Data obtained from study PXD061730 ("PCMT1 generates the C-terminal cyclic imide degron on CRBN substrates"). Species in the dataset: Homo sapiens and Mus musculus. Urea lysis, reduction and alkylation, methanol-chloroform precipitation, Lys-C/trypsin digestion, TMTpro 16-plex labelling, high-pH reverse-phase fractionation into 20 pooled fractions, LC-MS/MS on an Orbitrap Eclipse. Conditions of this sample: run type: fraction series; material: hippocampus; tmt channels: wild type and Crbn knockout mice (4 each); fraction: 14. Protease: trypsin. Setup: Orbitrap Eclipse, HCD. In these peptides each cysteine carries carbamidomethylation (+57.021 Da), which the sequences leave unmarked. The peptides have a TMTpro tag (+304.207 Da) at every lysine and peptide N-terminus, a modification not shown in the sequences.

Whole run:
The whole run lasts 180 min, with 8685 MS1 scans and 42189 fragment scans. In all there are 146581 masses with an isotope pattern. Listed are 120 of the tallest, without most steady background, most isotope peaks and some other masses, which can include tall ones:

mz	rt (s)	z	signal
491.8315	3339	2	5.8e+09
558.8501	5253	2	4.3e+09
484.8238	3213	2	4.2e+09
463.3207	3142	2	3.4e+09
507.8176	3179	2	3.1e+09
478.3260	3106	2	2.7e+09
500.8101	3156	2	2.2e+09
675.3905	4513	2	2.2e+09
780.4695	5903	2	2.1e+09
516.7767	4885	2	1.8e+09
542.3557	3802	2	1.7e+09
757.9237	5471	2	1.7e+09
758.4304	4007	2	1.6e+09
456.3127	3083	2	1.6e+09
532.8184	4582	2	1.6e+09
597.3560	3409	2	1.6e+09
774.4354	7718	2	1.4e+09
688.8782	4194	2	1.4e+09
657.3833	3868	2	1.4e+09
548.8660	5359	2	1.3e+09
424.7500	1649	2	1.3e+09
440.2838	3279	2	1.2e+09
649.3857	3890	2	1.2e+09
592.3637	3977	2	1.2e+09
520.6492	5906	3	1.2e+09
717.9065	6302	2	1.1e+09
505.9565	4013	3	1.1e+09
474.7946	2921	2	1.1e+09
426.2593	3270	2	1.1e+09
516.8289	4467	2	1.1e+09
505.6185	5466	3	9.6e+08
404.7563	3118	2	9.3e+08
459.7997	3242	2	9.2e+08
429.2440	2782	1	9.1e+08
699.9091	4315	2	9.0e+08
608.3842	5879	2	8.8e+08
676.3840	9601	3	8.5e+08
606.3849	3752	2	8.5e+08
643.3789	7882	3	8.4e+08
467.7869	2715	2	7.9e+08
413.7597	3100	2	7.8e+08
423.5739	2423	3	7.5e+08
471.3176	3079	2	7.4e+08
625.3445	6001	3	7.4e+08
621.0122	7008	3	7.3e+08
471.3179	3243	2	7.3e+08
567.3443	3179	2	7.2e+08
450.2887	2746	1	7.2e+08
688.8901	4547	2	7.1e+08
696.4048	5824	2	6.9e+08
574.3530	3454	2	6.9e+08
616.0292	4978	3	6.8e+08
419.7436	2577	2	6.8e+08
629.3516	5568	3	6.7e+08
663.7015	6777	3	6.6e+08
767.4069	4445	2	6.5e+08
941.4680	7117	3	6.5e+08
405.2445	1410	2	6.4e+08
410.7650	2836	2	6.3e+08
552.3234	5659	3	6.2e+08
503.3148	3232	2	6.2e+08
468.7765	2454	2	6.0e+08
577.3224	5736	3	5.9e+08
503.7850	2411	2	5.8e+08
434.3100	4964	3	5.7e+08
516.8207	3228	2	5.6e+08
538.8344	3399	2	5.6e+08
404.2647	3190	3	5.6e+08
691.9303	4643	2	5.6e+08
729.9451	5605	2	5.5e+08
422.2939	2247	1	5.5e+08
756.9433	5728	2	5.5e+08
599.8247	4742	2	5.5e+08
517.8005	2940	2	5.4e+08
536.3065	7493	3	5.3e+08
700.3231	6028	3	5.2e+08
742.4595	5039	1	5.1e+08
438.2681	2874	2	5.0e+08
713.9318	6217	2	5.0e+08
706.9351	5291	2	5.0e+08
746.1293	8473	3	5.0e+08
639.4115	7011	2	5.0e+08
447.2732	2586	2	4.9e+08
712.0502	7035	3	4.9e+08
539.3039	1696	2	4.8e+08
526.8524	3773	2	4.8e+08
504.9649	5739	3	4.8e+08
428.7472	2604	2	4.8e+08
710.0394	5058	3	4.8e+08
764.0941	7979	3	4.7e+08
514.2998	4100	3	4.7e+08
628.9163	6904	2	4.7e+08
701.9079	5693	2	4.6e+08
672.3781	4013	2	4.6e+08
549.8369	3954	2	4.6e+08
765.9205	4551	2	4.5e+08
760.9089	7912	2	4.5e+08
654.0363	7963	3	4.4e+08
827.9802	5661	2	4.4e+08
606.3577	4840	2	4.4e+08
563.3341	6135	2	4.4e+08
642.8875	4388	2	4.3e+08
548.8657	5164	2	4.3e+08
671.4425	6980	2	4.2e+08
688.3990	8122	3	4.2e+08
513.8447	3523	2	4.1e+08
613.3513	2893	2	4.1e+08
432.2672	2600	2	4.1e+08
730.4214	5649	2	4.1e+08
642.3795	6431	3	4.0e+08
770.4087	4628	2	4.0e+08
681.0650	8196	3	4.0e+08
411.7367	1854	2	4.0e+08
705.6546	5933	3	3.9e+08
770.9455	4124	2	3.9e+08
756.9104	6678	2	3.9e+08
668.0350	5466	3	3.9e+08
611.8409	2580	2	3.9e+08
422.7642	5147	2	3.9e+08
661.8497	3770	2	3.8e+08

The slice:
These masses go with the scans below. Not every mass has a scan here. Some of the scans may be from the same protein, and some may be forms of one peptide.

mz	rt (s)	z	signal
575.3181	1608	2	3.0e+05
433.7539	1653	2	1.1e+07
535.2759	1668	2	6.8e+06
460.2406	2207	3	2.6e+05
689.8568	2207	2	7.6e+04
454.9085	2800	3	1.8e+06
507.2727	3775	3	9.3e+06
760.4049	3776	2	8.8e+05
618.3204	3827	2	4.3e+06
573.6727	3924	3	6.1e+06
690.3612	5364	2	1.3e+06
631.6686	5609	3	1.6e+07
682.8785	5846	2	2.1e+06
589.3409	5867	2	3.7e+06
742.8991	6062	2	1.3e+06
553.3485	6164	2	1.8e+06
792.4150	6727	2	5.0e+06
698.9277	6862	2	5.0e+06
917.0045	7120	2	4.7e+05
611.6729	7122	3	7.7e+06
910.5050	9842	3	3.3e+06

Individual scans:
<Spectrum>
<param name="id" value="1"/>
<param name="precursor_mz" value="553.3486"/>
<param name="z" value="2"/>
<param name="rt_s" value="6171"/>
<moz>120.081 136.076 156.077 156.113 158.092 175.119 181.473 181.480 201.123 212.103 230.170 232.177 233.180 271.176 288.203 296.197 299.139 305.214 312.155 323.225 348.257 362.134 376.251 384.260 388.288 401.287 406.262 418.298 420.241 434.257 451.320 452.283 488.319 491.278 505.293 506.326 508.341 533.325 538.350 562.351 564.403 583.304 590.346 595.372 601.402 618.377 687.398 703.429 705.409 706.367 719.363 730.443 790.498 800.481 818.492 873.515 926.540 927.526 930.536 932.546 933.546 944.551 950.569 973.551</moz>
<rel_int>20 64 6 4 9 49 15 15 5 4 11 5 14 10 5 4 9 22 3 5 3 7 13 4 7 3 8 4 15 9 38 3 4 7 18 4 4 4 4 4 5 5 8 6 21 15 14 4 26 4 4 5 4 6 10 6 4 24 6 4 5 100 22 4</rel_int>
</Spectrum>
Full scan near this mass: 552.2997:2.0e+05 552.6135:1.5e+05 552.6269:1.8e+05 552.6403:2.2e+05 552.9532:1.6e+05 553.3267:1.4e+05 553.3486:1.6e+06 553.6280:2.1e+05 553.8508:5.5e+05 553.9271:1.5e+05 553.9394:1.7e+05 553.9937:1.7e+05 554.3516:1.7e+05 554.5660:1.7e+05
Best hit: AELSLLR
Estimated probability: 99%
Source protein: Transmembrane anterior posterior transformation protein 1 (Tapt1, Q4VBD2)
Ion assignments: 175.119 (y1); 705.409 (b4); 305.214 (whole tag); 601.402 (y5); 505.293 (b2); 618.377 (b3); 687.398 (b4-H2O); 376.251 (b1); 271.176 (y2-NH3); 818.492 (b5); 158.092 (y1-NH3); 800.481 (b5-H2O); 288.203 (y2); 730.443 (y6); 790.498 (a5); 384.260 (y3-NH3); 488.319 (y4); 348.257 (a1); 401.287 (y3)

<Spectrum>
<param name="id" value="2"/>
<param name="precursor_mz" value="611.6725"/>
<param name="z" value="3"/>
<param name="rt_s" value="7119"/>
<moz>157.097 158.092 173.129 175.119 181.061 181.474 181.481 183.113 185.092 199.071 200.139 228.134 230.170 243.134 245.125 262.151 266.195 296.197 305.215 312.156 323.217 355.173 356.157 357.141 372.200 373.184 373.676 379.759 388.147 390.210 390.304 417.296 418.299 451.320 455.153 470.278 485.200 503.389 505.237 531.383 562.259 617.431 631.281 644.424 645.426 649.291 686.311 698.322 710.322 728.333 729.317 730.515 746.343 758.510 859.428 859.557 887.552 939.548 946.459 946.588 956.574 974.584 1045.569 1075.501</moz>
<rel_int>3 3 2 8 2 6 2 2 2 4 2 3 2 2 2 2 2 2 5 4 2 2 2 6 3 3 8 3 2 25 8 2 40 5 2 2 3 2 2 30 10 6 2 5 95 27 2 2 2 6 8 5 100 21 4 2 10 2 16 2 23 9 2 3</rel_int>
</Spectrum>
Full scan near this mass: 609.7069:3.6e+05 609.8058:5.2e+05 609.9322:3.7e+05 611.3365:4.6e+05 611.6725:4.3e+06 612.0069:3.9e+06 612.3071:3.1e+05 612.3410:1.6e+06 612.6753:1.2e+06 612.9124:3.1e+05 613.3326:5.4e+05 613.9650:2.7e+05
Best hit: LLNLESLPSGDQSR
Estimated probability: 99%
Source protein: ATP-dependent RNA helicase SUPV3L1, mitochondrial (Supv3l1, Q80YD1)
Ion assignments: 746.343 (y7); 645.426 (b3); 418.299 (b1); 531.383 (b2); 649.291 (y6); 390.210 (y3); 956.574 (b6-H2O); 758.510 (b4); 946.459 (y9); 887.552 (b5); 562.259 (y5); 974.584 (b6); 373.676 (y7^2); 729.317 (y7-NH3); 390.304 (a1); 175.119 (y1); 728.333 (y7-H2O); 357.141 (PSGD internal); 617.431 (a3); 730.515 (a4); 305.215 (whole tag); 859.428 (y8); 157.097 (PS-CO internal); 228.134 (LN internal); 372.200 (y3-H2O); 158.092 (y1-NH3); 1075.501 (y10); 485.200 (PSGDQ internal); 373.184 (y3-NH3); 185.092 (PS internal); 243.134 (LE internal); 388.147 (SGDQ internal); 262.151 (y2); 946.588 (a6); 505.237 (y4); 245.125 (y2-NH3); 200.139 (LN-CO internal); 631.281 (y6-H2O); 503.389 (a2); 859.557 (a5)

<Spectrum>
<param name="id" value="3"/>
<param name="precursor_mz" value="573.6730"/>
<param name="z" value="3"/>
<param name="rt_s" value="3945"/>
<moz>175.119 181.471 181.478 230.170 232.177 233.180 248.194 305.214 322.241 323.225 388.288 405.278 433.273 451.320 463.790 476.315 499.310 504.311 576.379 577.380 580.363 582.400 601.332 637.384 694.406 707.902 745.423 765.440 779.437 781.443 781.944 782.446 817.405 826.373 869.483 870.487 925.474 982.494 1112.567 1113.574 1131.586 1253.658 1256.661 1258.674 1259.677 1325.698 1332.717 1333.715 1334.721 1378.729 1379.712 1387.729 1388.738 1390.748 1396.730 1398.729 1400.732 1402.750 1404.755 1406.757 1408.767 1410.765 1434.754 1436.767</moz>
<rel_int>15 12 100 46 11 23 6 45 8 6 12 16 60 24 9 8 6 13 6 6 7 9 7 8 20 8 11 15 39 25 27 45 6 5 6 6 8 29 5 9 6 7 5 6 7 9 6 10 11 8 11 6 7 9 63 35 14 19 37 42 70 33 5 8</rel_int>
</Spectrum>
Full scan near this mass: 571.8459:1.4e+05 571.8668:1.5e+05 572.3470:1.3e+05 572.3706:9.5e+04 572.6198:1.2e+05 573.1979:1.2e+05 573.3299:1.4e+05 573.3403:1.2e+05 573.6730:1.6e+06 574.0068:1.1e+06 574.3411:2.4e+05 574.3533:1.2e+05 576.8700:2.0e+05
Best hit: KGCAGGEK
Estimated probability: 90%
Source protein: Heat shock-related 70 kDa protein 2 (Hspa2, P17156)
Ion assignments: 305.214 (whole tag); 982.494 (y7); 451.320 (y1); 694.406 (y4); 765.440 (y5); 637.384 (y3); 925.474 (y6); 580.363 (y2)

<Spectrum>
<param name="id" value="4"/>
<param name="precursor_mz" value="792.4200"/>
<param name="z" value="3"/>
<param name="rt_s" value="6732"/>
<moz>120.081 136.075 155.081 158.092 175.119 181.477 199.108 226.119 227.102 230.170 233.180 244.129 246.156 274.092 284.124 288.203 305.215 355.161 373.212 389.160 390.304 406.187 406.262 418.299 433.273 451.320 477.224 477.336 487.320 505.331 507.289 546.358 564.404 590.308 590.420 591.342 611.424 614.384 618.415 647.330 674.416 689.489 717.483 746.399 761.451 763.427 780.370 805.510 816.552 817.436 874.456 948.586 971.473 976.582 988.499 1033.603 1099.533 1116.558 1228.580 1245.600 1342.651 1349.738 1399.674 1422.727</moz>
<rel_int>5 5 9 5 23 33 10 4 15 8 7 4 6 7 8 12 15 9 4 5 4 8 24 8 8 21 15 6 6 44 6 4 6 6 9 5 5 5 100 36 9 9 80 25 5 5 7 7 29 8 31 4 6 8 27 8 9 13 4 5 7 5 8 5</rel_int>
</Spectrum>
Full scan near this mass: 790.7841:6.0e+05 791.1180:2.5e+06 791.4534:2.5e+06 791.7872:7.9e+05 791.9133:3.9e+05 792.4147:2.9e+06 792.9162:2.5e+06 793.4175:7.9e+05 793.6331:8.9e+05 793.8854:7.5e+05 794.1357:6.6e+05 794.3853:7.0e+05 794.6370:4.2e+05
Best hit: TVLVVCGPEQNGAVGLACAR
Estimated probability: 99%
Source protein: YjeF N-terminal domain-containing protein 3 (Yjefn3, F6W8I0)
Ion assignments: 618.415 (b3); 717.483 (b4); 505.331 (b2); 647.330 (y6); 874.456 (y9); 816.552 (b5); 988.499 (y10); 746.399 (y7); 406.262 (b1); 175.119 (y1); 227.102 (PE internal); 305.215 (whole tag); 477.224 (y4); 1116.558 (y11); 199.108 (PE-CO internal); 1099.533 (y11-NH3); 355.161 (PEQ internal); 155.081 (GP internal); 689.489 (a4); 590.420 (a3); 817.436 (y8); 976.582 (b6); 284.124 (GPE internal); 406.187 (y3); 1033.603 (b7); 1399.674 (y14); 1342.651 (y13); 487.320 (b2-H2O); 246.156 (y2); 477.336 (a2); 590.308 (y5); 971.473 (y10-NH3); 389.160 (y3-NH3); 158.092 (y1-NH3); 1245.600 (y12); 1228.580 (y12-NH3); 948.586 (a6)

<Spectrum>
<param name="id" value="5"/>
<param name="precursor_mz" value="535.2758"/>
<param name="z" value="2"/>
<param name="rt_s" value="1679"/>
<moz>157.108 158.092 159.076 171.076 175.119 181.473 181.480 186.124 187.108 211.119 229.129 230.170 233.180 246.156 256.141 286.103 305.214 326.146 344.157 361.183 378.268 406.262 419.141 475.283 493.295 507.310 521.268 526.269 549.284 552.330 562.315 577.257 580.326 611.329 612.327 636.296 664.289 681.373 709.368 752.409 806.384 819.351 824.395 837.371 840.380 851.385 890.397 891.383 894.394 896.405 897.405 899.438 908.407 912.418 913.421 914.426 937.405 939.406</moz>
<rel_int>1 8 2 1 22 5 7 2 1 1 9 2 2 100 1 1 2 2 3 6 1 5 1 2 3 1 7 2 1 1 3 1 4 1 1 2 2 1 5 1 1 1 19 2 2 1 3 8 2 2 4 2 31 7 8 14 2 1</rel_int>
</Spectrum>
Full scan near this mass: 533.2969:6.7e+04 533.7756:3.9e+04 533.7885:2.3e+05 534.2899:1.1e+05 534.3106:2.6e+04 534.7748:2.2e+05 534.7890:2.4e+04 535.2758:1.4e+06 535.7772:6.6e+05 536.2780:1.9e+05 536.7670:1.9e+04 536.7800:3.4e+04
Best hit: TSSEDAR
Estimated probability: 99%
Source protein: Ceramide-1-phosphate transfer protein (Cptp, Q8BS40)
Ion assignments: 246.156 (y2); 175.119 (y1); 824.395 (b5); 229.129 (y2-NH3); 158.092 (y1-NH3); 361.183 (y3); 406.262 (b1); 709.368 (b4); 580.326 (b3); 344.157 (y3-NH3); 493.295 (b2); 562.315 (b3-H2O); 664.289 (y6); 305.214 (whole tag); 526.269 (precursor-H2O^2); 475.283 (b2-H2O); 378.268 (a1); 681.373 (a4); 419.141 (SSED internal); 806.384 (b5-H2O); 552.330 (a3); 577.257 (y5); 157.108 (y1-H2O)

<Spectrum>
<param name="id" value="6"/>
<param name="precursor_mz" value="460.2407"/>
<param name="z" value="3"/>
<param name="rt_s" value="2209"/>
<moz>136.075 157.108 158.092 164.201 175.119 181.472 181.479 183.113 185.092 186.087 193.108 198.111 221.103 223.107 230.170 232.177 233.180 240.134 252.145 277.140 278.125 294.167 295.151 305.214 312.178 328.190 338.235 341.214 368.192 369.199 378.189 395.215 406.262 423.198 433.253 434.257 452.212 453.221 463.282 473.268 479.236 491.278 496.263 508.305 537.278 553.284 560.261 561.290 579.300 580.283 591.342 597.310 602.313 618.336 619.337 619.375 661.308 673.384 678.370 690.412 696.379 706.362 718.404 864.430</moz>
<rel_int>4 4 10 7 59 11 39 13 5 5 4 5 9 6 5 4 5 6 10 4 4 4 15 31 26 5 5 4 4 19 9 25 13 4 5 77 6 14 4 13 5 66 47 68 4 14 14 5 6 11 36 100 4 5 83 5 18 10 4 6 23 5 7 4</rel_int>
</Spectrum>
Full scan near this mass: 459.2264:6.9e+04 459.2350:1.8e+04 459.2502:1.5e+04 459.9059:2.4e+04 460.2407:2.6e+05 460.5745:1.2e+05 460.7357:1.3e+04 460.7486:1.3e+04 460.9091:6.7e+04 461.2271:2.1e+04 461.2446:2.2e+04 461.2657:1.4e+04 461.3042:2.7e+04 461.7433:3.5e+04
Best hit: EGQVTTM(ox)HR
Estimated probability: 99%
Source protein: ATP-dependent RNA helicase SUPV3L1, mitochondrial (Supv3l1, Q80YD1)
Ion assignments: 597.310 (y5-CH4SO); 619.337 (b3); 434.257 (b1); 491.278 (b2); 175.119 (y1); 496.263 (y4-CH4SO); 591.342 (a3); 305.214 (whole tag); 312.178 (y2); 395.215 (y3-CH4SO); 696.379 (y6-CH4SO); 661.308 (y5); 295.151 (y2-NH3); 560.261 (y4); 406.262 (a1); 473.268 (b2-H2O); 158.092 (y1-NH3); 718.404 (b4); 690.412 (a4); 186.087 (GQ internal); 463.282 (a2); 294.167 (y2-H2O); 157.108 (y1-H2O); 602.313 (b3-NH3)

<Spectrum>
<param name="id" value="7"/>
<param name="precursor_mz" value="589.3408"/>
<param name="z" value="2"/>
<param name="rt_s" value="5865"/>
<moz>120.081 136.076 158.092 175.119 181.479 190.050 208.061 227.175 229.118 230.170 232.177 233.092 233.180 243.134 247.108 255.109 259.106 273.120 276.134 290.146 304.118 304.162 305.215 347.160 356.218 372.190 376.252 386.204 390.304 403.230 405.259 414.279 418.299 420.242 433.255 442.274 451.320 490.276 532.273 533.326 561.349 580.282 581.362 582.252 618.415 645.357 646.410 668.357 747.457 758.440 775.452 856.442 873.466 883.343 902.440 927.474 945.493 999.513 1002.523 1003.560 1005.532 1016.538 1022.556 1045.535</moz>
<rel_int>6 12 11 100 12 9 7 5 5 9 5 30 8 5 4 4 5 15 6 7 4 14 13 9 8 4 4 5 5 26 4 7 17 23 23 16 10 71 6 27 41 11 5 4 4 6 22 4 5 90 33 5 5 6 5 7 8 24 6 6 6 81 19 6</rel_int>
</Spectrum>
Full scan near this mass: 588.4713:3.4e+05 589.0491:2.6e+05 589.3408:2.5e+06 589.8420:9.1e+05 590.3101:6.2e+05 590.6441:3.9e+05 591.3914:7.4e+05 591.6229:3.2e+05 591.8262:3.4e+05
Best hit: DLLEIDR
Estimated probability: 99%
Source protein: Transmembrane anterior posterior transformation protein 1 (Tapt1, Q4VBD2)
Ion assignments: 175.119 (y1); 758.440 (y6); 775.452 (b4); 533.326 (b2); 403.230 (y3); 420.242 (b1); 646.410 (b3); 273.120 (y2-NH3); 305.215 (whole tag); 158.092 (y1-NH3); 356.218 (LLE internal); 290.146 (y2); 645.357 (y5); 1003.560 (b6); 532.273 (y4); 386.204 (y3-NH3); 747.457 (a4); 618.415 (a3)

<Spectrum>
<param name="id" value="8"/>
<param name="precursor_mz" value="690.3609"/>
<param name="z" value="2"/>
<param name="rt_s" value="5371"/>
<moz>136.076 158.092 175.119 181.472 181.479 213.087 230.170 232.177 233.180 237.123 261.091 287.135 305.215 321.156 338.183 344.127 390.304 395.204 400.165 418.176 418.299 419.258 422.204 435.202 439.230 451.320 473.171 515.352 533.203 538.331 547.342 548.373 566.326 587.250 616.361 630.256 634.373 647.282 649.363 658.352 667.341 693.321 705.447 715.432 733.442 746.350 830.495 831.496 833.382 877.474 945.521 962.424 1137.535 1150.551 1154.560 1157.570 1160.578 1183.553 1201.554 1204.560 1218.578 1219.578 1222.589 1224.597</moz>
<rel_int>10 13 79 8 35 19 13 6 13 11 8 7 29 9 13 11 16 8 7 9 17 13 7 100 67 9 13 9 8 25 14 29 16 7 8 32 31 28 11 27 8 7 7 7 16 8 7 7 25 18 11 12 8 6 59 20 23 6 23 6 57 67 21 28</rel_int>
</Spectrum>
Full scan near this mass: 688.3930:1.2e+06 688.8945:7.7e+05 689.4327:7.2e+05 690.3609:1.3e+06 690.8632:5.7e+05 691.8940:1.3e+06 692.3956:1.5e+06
Best hit: LESVPDMER
Estimated probability: 99%
Source protein: Active breakpoint cluster region-related protein (Abr, A0A571BG95)
Ion assignments: 435.202 (y3); 175.119 (y1); 630.256 (y5-NH3); 634.373 (b3); 305.215 (whole tag); 647.282 (y5); 833.382 (y7); 418.299 (b1); 733.442 (b4); 390.304 (a1); 547.342 (b2); 473.171 (PDME internal); 158.092 (y1-NH3); 962.424 (y8); 344.127 (PDM internal); 945.521 (b6); 418.176 (y3-NH3); 616.361 (b3-H2O); 746.350 (y6); 533.203 (y4-NH3); 287.135 (y2-NH3); 705.447 (a4); 715.432 (b4-H2O); 831.496 (b5 iso1); 830.495 (b5)

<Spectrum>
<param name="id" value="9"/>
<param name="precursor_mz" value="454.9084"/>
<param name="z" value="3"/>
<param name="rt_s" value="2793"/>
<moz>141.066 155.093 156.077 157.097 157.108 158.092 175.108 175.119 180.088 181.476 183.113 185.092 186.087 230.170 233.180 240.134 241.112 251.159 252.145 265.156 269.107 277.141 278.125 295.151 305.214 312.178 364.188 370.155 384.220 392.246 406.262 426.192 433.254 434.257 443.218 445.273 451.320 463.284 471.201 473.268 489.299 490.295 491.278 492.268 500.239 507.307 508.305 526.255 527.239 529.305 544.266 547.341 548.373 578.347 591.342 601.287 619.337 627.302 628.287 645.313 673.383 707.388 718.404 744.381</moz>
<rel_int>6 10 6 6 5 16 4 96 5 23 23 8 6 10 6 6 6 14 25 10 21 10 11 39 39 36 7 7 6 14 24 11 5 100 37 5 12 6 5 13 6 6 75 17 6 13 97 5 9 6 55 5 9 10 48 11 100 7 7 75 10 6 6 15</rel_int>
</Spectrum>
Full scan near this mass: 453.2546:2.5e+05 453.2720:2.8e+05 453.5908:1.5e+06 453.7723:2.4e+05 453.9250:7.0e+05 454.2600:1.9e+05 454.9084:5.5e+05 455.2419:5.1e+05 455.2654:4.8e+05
Compared with scan 6, this peptide measures about 16.00 Da lighter. Shared peaks include that scan's b1, b2, b3, b4, y1 and y2. Shifted by that mass: that scan's y4 to 544.266, y5 to 645.313.
Best hit: EGQVTTMHR
Estimated probability: 99%
Source protein: ATP-dependent RNA helicase SUPV3L1, mitochondrial (Supv3l1, Q80YD1)
Ion assignments: 434.257 (b1); 619.337 (b3); 175.119 (y1); 645.313 (y5); 491.278 (b2); 544.266 (y4); 591.342 (a3); 305.214 (whole tag); 295.151 (y2-NH3); 443.218 (y3); 312.178 (y2); 406.262 (a1); 269.107 (MH internal); 158.092 (y1-NH3); 744.381 (y6); 473.268 (b2-H2O); 426.192 (y3-NH3); 527.239 (y4-NH3); 370.155 (TMH internal); 628.287 (y5-NH3); 627.302 (y5-H2O); 718.404 (b4); 241.112 (MH-CO internal); 186.087 (GQ internal); 463.284 (a2); 471.201 (TTMH internal); 526.255 (y4-H2O); 157.108 (y1-H2O)

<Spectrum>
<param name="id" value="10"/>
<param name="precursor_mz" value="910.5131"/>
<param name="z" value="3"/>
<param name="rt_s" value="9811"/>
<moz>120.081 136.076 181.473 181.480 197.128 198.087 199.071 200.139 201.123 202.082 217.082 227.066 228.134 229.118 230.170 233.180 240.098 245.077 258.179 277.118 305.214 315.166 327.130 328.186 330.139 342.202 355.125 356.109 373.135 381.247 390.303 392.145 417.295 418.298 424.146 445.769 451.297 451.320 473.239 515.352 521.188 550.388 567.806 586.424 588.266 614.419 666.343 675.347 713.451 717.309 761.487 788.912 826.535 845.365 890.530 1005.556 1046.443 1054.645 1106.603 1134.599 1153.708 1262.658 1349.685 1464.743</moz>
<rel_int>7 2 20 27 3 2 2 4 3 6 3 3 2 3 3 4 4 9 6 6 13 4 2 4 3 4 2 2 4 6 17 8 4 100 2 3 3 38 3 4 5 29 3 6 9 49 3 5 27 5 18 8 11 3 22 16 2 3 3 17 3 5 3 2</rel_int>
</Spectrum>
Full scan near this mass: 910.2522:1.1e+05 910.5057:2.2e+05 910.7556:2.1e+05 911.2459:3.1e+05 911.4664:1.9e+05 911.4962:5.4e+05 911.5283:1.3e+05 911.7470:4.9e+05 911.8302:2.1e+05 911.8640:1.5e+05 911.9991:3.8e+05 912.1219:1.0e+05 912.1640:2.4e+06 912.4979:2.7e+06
Best hit: IPVFEDEQSNIVDILYVK
Estimated probability: 99%
Source protein: Metal transporter CNNM4 (Cnnm4, Q69ZF7)
Ion assignments: 418.298 (b1); 614.419 (b3); 451.320 (y1); 550.388 (y2); 713.451 (y3); 890.530 (b5); 761.487 (b4); 390.303 (a1); 1134.599 (b7); 1005.556 (b6); 305.214 (whole tag); 826.535 (y4); 245.077 (ED internal); 588.266 (PVFED internal); 392.145 (FED internal); 120.081 (F immonium); 277.118 (FE internal); 202.082 (SN internal); 586.424 (a3); 717.309 (PVFEDE internal); 1262.658 (b8); 521.188 (FEDE internal); 328.186 (IVD internal); 200.139 (NI-CO internal); 373.135 (DEQ internal); 315.166 (SNI internal); 342.202 (DIL internal); 515.352 (b2); 197.128 (PV internal); 1054.645 (y6); 217.082 (ED-CO internal); 473.239 (PVFE internal); 201.123 (DI-CO internal); 1106.603 (a7); 330.139 (QSN internal); 229.118 (DI internal); 1349.685 (b9); 1153.708 (y7); 227.066 (ED-H2O internal); 136.076 (Y immonium); 228.134 (NI internal); 355.125 (DEQ-H2O internal)

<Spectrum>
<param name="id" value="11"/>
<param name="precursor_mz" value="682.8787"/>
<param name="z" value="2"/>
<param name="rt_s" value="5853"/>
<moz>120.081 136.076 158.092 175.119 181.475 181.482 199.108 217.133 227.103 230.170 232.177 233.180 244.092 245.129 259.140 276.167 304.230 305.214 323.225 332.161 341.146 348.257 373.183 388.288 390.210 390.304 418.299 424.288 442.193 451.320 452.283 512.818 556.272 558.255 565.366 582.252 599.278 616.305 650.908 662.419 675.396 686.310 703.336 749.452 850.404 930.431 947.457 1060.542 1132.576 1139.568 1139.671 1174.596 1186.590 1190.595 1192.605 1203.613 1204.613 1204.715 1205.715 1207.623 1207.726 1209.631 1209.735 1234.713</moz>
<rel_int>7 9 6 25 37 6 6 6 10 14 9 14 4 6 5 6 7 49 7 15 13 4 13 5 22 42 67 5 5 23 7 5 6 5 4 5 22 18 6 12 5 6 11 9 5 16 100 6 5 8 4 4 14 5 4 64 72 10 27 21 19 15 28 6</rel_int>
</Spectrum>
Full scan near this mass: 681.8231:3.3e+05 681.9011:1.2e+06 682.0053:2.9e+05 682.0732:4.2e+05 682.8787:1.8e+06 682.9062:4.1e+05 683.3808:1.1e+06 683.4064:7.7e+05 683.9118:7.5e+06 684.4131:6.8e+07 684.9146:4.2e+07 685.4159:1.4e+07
Best hit: LPFSPENTR
Estimated probability: 99%
Source protein: Corticosteroid-binding globulin (Serpina6, Q06770)
Ion assignments: 947.457 (y8); 418.299 (b1); 305.214 (whole tag); 390.304 (a1); 175.119 (y1); 599.278 (y5-NH3); 390.210 (y3); 616.305 (y5); 930.431 (y8-NH3); 332.161 (PFS internal); 373.183 (y3-NH3); 341.146 (PEN internal); 662.419 (b3); 703.336 (y6); 749.452 (b4); 120.081 (F immonium); 276.167 (y2); 686.310 (y6-NH3); 158.092 (y1-NH3); 558.255 (PFSPE internal); 442.193 (PENT internal); 850.404 (y7); 259.140 (y2-NH3)

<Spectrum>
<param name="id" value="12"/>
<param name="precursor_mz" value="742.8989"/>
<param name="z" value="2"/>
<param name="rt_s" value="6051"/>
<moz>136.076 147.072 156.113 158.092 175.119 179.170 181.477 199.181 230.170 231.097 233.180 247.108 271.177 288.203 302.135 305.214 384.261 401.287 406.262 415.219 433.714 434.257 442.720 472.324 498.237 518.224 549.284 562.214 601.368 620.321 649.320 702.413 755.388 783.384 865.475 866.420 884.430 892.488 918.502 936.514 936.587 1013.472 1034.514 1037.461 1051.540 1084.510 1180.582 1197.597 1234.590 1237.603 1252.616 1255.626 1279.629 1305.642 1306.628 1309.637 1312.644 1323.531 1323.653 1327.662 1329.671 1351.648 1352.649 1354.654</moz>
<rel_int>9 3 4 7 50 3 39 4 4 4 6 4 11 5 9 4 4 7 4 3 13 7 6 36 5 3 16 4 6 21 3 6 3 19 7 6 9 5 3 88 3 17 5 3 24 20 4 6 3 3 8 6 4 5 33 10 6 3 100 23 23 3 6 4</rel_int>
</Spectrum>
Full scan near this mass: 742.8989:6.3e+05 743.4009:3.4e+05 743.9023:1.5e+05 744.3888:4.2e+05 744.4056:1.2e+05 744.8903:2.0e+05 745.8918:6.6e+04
Best hit: EDAYTEALLR
Estimated probability: 99%
Source protein: Protein KHNYN (Khnyn, Q80U38)
Ion assignments: 936.514 (y8); 175.119 (y1); 472.324 (y4); 1051.540 (y9); 620.321 (b3); 1084.510 (b7); 783.384 (b4); 1013.472 (b6); 549.284 (b2); 271.177 (y2-NH3); 302.135 (TEA internal); 884.430 (b5); 136.076 (Y immonium); 401.287 (y3); 434.257 (b1); 158.092 (y1-NH3); 865.475 (y7); 1197.597 (b8); 702.413 (y6); 601.368 (y5); 866.420 (b5-H2O); 288.203 (y2); 1034.514 (y9-NH3); 231.097 (TE internal); 406.262 (a1); 384.261 (y3-NH3); 305.214 (whole tag); 918.502 (y8-H2O); 755.388 (a4); 415.219 (TEAL internal)

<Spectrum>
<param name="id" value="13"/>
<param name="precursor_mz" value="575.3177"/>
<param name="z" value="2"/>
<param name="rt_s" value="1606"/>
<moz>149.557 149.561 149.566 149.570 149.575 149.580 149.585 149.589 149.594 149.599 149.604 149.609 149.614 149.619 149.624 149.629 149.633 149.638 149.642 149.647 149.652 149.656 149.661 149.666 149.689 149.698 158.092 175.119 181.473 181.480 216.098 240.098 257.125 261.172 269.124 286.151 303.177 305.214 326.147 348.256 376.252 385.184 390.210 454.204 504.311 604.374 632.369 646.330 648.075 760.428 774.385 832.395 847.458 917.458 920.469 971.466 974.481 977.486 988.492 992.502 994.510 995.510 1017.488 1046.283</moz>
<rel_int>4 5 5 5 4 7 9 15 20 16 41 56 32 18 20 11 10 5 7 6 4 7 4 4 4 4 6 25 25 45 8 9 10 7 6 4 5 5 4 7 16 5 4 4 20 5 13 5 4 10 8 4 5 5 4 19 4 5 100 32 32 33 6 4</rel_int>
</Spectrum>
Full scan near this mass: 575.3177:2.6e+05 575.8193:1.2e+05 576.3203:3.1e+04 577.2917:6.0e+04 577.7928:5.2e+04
Best hit: AQQQSQR
Estimated probability: 99%
Source protein: Ubiquitin-conjugating enzyme E2 J1 (Ube2j1, Q9JJZ4)
Ion assignments: 175.119 (y1); 504.311 (b2); 376.252 (b1); 632.369 (b3); 760.428 (b4); 774.385 (y6); 348.256 (a1); 158.092 (y1-NH3); 646.330 (y5); 305.214 (whole tag); 847.458 (b5); 604.374 (a3); 303.177 (y2); 390.210 (y3); 286.151 (y2-NH3)

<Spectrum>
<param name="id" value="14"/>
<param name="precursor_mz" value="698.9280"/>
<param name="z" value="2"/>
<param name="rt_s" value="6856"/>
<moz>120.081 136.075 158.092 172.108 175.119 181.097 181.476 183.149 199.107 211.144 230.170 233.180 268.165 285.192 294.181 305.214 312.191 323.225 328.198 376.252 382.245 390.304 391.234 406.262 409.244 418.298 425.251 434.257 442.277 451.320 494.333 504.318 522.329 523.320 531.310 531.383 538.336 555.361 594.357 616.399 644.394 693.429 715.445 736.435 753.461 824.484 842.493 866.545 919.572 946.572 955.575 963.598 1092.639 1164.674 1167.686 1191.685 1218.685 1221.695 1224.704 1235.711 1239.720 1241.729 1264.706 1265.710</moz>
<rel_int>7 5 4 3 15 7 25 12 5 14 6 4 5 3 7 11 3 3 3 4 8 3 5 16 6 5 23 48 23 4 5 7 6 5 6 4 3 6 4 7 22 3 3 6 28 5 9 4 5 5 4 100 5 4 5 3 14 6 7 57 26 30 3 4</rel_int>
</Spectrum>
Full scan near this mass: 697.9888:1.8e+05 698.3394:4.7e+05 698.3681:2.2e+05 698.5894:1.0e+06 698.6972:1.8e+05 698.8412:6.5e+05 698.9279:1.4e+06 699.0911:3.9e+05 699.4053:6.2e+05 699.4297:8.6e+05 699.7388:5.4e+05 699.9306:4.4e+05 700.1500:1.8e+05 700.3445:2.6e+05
Best hit: EPLPTLPLGR
Estimated probability: 99%
Source protein: Serine protease HTRA2, mitochondrial (Htra2, Q9JIY5)
Ion assignments: 963.598 (y9); 434.257 (b1); 753.461 (y7); 442.277 (y4); 425.251 (y4-NH3); 644.394 (b3); 406.262 (a1); 175.119 (y1); 211.144 (PL internal); 183.149 (PL-CO internal); 305.214 (whole tag); 842.493 (b5); 294.181 (LPT-H2O internal); 181.097 (PT-H2O internal); 616.399 (a3); 736.435 (y7-NH3); 409.244 (PLPT internal); 531.310 (b2); 555.361 (y5); 522.329 (PLPTL internal); 824.484 (b5-H2O); 199.107 (PT internal); 268.165 (PLG internal); 946.572 (y9-NH3); 866.545 (y8); 955.575 (b6); 158.092 (y1-NH3); 312.191 (LPT internal); 328.198 (y3-NH3); 538.336 (y5-NH3)

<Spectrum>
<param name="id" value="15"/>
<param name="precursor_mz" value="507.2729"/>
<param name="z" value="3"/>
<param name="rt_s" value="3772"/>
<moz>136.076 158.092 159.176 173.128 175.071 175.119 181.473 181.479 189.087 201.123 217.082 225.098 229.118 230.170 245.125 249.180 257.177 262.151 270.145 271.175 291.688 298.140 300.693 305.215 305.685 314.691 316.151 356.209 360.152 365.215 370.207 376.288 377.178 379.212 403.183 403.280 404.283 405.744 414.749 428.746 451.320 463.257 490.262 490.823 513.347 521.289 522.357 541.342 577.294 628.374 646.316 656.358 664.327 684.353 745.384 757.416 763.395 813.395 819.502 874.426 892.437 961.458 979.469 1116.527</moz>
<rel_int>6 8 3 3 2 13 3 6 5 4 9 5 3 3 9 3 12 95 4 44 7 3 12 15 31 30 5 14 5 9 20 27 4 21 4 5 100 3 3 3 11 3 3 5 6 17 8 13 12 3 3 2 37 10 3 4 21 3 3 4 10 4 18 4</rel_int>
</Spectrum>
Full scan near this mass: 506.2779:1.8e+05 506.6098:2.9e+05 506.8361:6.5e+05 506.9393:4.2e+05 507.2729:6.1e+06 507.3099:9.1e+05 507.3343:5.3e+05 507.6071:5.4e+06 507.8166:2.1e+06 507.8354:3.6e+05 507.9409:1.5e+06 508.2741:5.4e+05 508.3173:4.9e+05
Best hit: VHSEVSSLDSR
Estimated probability: 99%
Source protein: Acyl-coenzyme A thioesterase 9, mitochondrial (Acot9, Q9R0X4)
Ion assignments: 404.283 (b1); 262.151 (y2); 271.175 (b2^2); 664.327 (y6); 305.685 (b3-H2O^2); 314.691 (b3^2); 376.288 (a1); 379.212 (b4^2); 763.395 (y7); 370.207 (b4-H2O^2); 979.469 (y9); 305.215 (whole tag); 541.342 (b2); 175.119 (y1); 577.294 (y5); 892.437 (y8); 245.125 (y2-NH3); 217.082 (SE internal); 158.092 (y1-NH3); 513.347 (a2); 189.087 (SE-CO internal); 316.151 (SEV internal); 360.152 (y3-NH3); 225.098 (HS internal); 757.416 (b4); 377.178 (y3); 874.426 (y8-H2O); 201.123 (SL internal); 961.458 (y9-H2O); 403.183 (SEVS internal); 1116.527 (y10); 428.746 (b5^2); 173.128 (SL-CO internal); 646.316 (y6-H2O); 463.257 (b6-H2O^2); 628.374 (b3); 490.262 (y4); 229.118 (EV internal); 745.384 (y7-H2O); 298.140 (SEV-H2O internal); 175.071 (SS internal)

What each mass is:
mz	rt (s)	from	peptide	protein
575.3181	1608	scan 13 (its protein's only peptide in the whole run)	AQQQSQR	Ube2j1 (rests on one peptide)
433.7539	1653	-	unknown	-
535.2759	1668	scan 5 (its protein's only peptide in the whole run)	TSSEDAR	Cptp (rests on one peptide)
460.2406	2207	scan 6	EGQVTTM(ox)HR	Supv3l1
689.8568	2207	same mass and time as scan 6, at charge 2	EGQVTTM(ox)HR	Supv3l1
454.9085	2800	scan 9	EGQVTTMHR	Supv3l1
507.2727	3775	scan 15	VHSEVSSLDSR	Acot9
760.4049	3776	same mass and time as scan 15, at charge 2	VHSEVSSLDSR	Acot9
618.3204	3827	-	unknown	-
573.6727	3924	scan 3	KGCAGGEK	Hspa2
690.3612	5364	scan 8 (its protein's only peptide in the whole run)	LESVPDMER	Abr (rests on one peptide)
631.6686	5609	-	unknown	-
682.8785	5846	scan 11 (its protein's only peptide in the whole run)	LPFSPENTR	Serpina6 (rests on one peptide)
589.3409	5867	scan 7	DLLEIDR	Tapt1
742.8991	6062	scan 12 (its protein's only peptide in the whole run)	EDAYTEALLR	Khnyn (rests on one peptide)
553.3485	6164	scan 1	AELSLLR	Tapt1
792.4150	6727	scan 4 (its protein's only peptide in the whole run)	TVLVVCGPEQNGAVGLACAR	Yjefn3 (rests on one peptide)
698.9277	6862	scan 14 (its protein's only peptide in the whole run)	EPLPTLPLGR	Htra2 (rests on one peptide)
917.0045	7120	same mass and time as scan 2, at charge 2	LLNLESLPSGDQSR	Supv3l1
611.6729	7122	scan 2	LLNLESLPSGDQSR	Supv3l1
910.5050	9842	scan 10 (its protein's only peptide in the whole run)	IPVFEDEQSNIVDILYVK	Cnnm4 (rests on one peptide)

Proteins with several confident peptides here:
- Scans 1 and 7: 2 peptides of Transmembrane anterior posterior transformation protein 1 (Tapt1, Q4VBD2). These scans cover residues 63-69 and 549-555 of its 564 residues.
- Scans 2, 6 and 9: 2 peptides of ATP-dependent RNA helicase SUPV3L1, mitochondrial (Supv3l1, Q80YD1). These scans cover residues 480-488 and 685-698 of its 779 residues.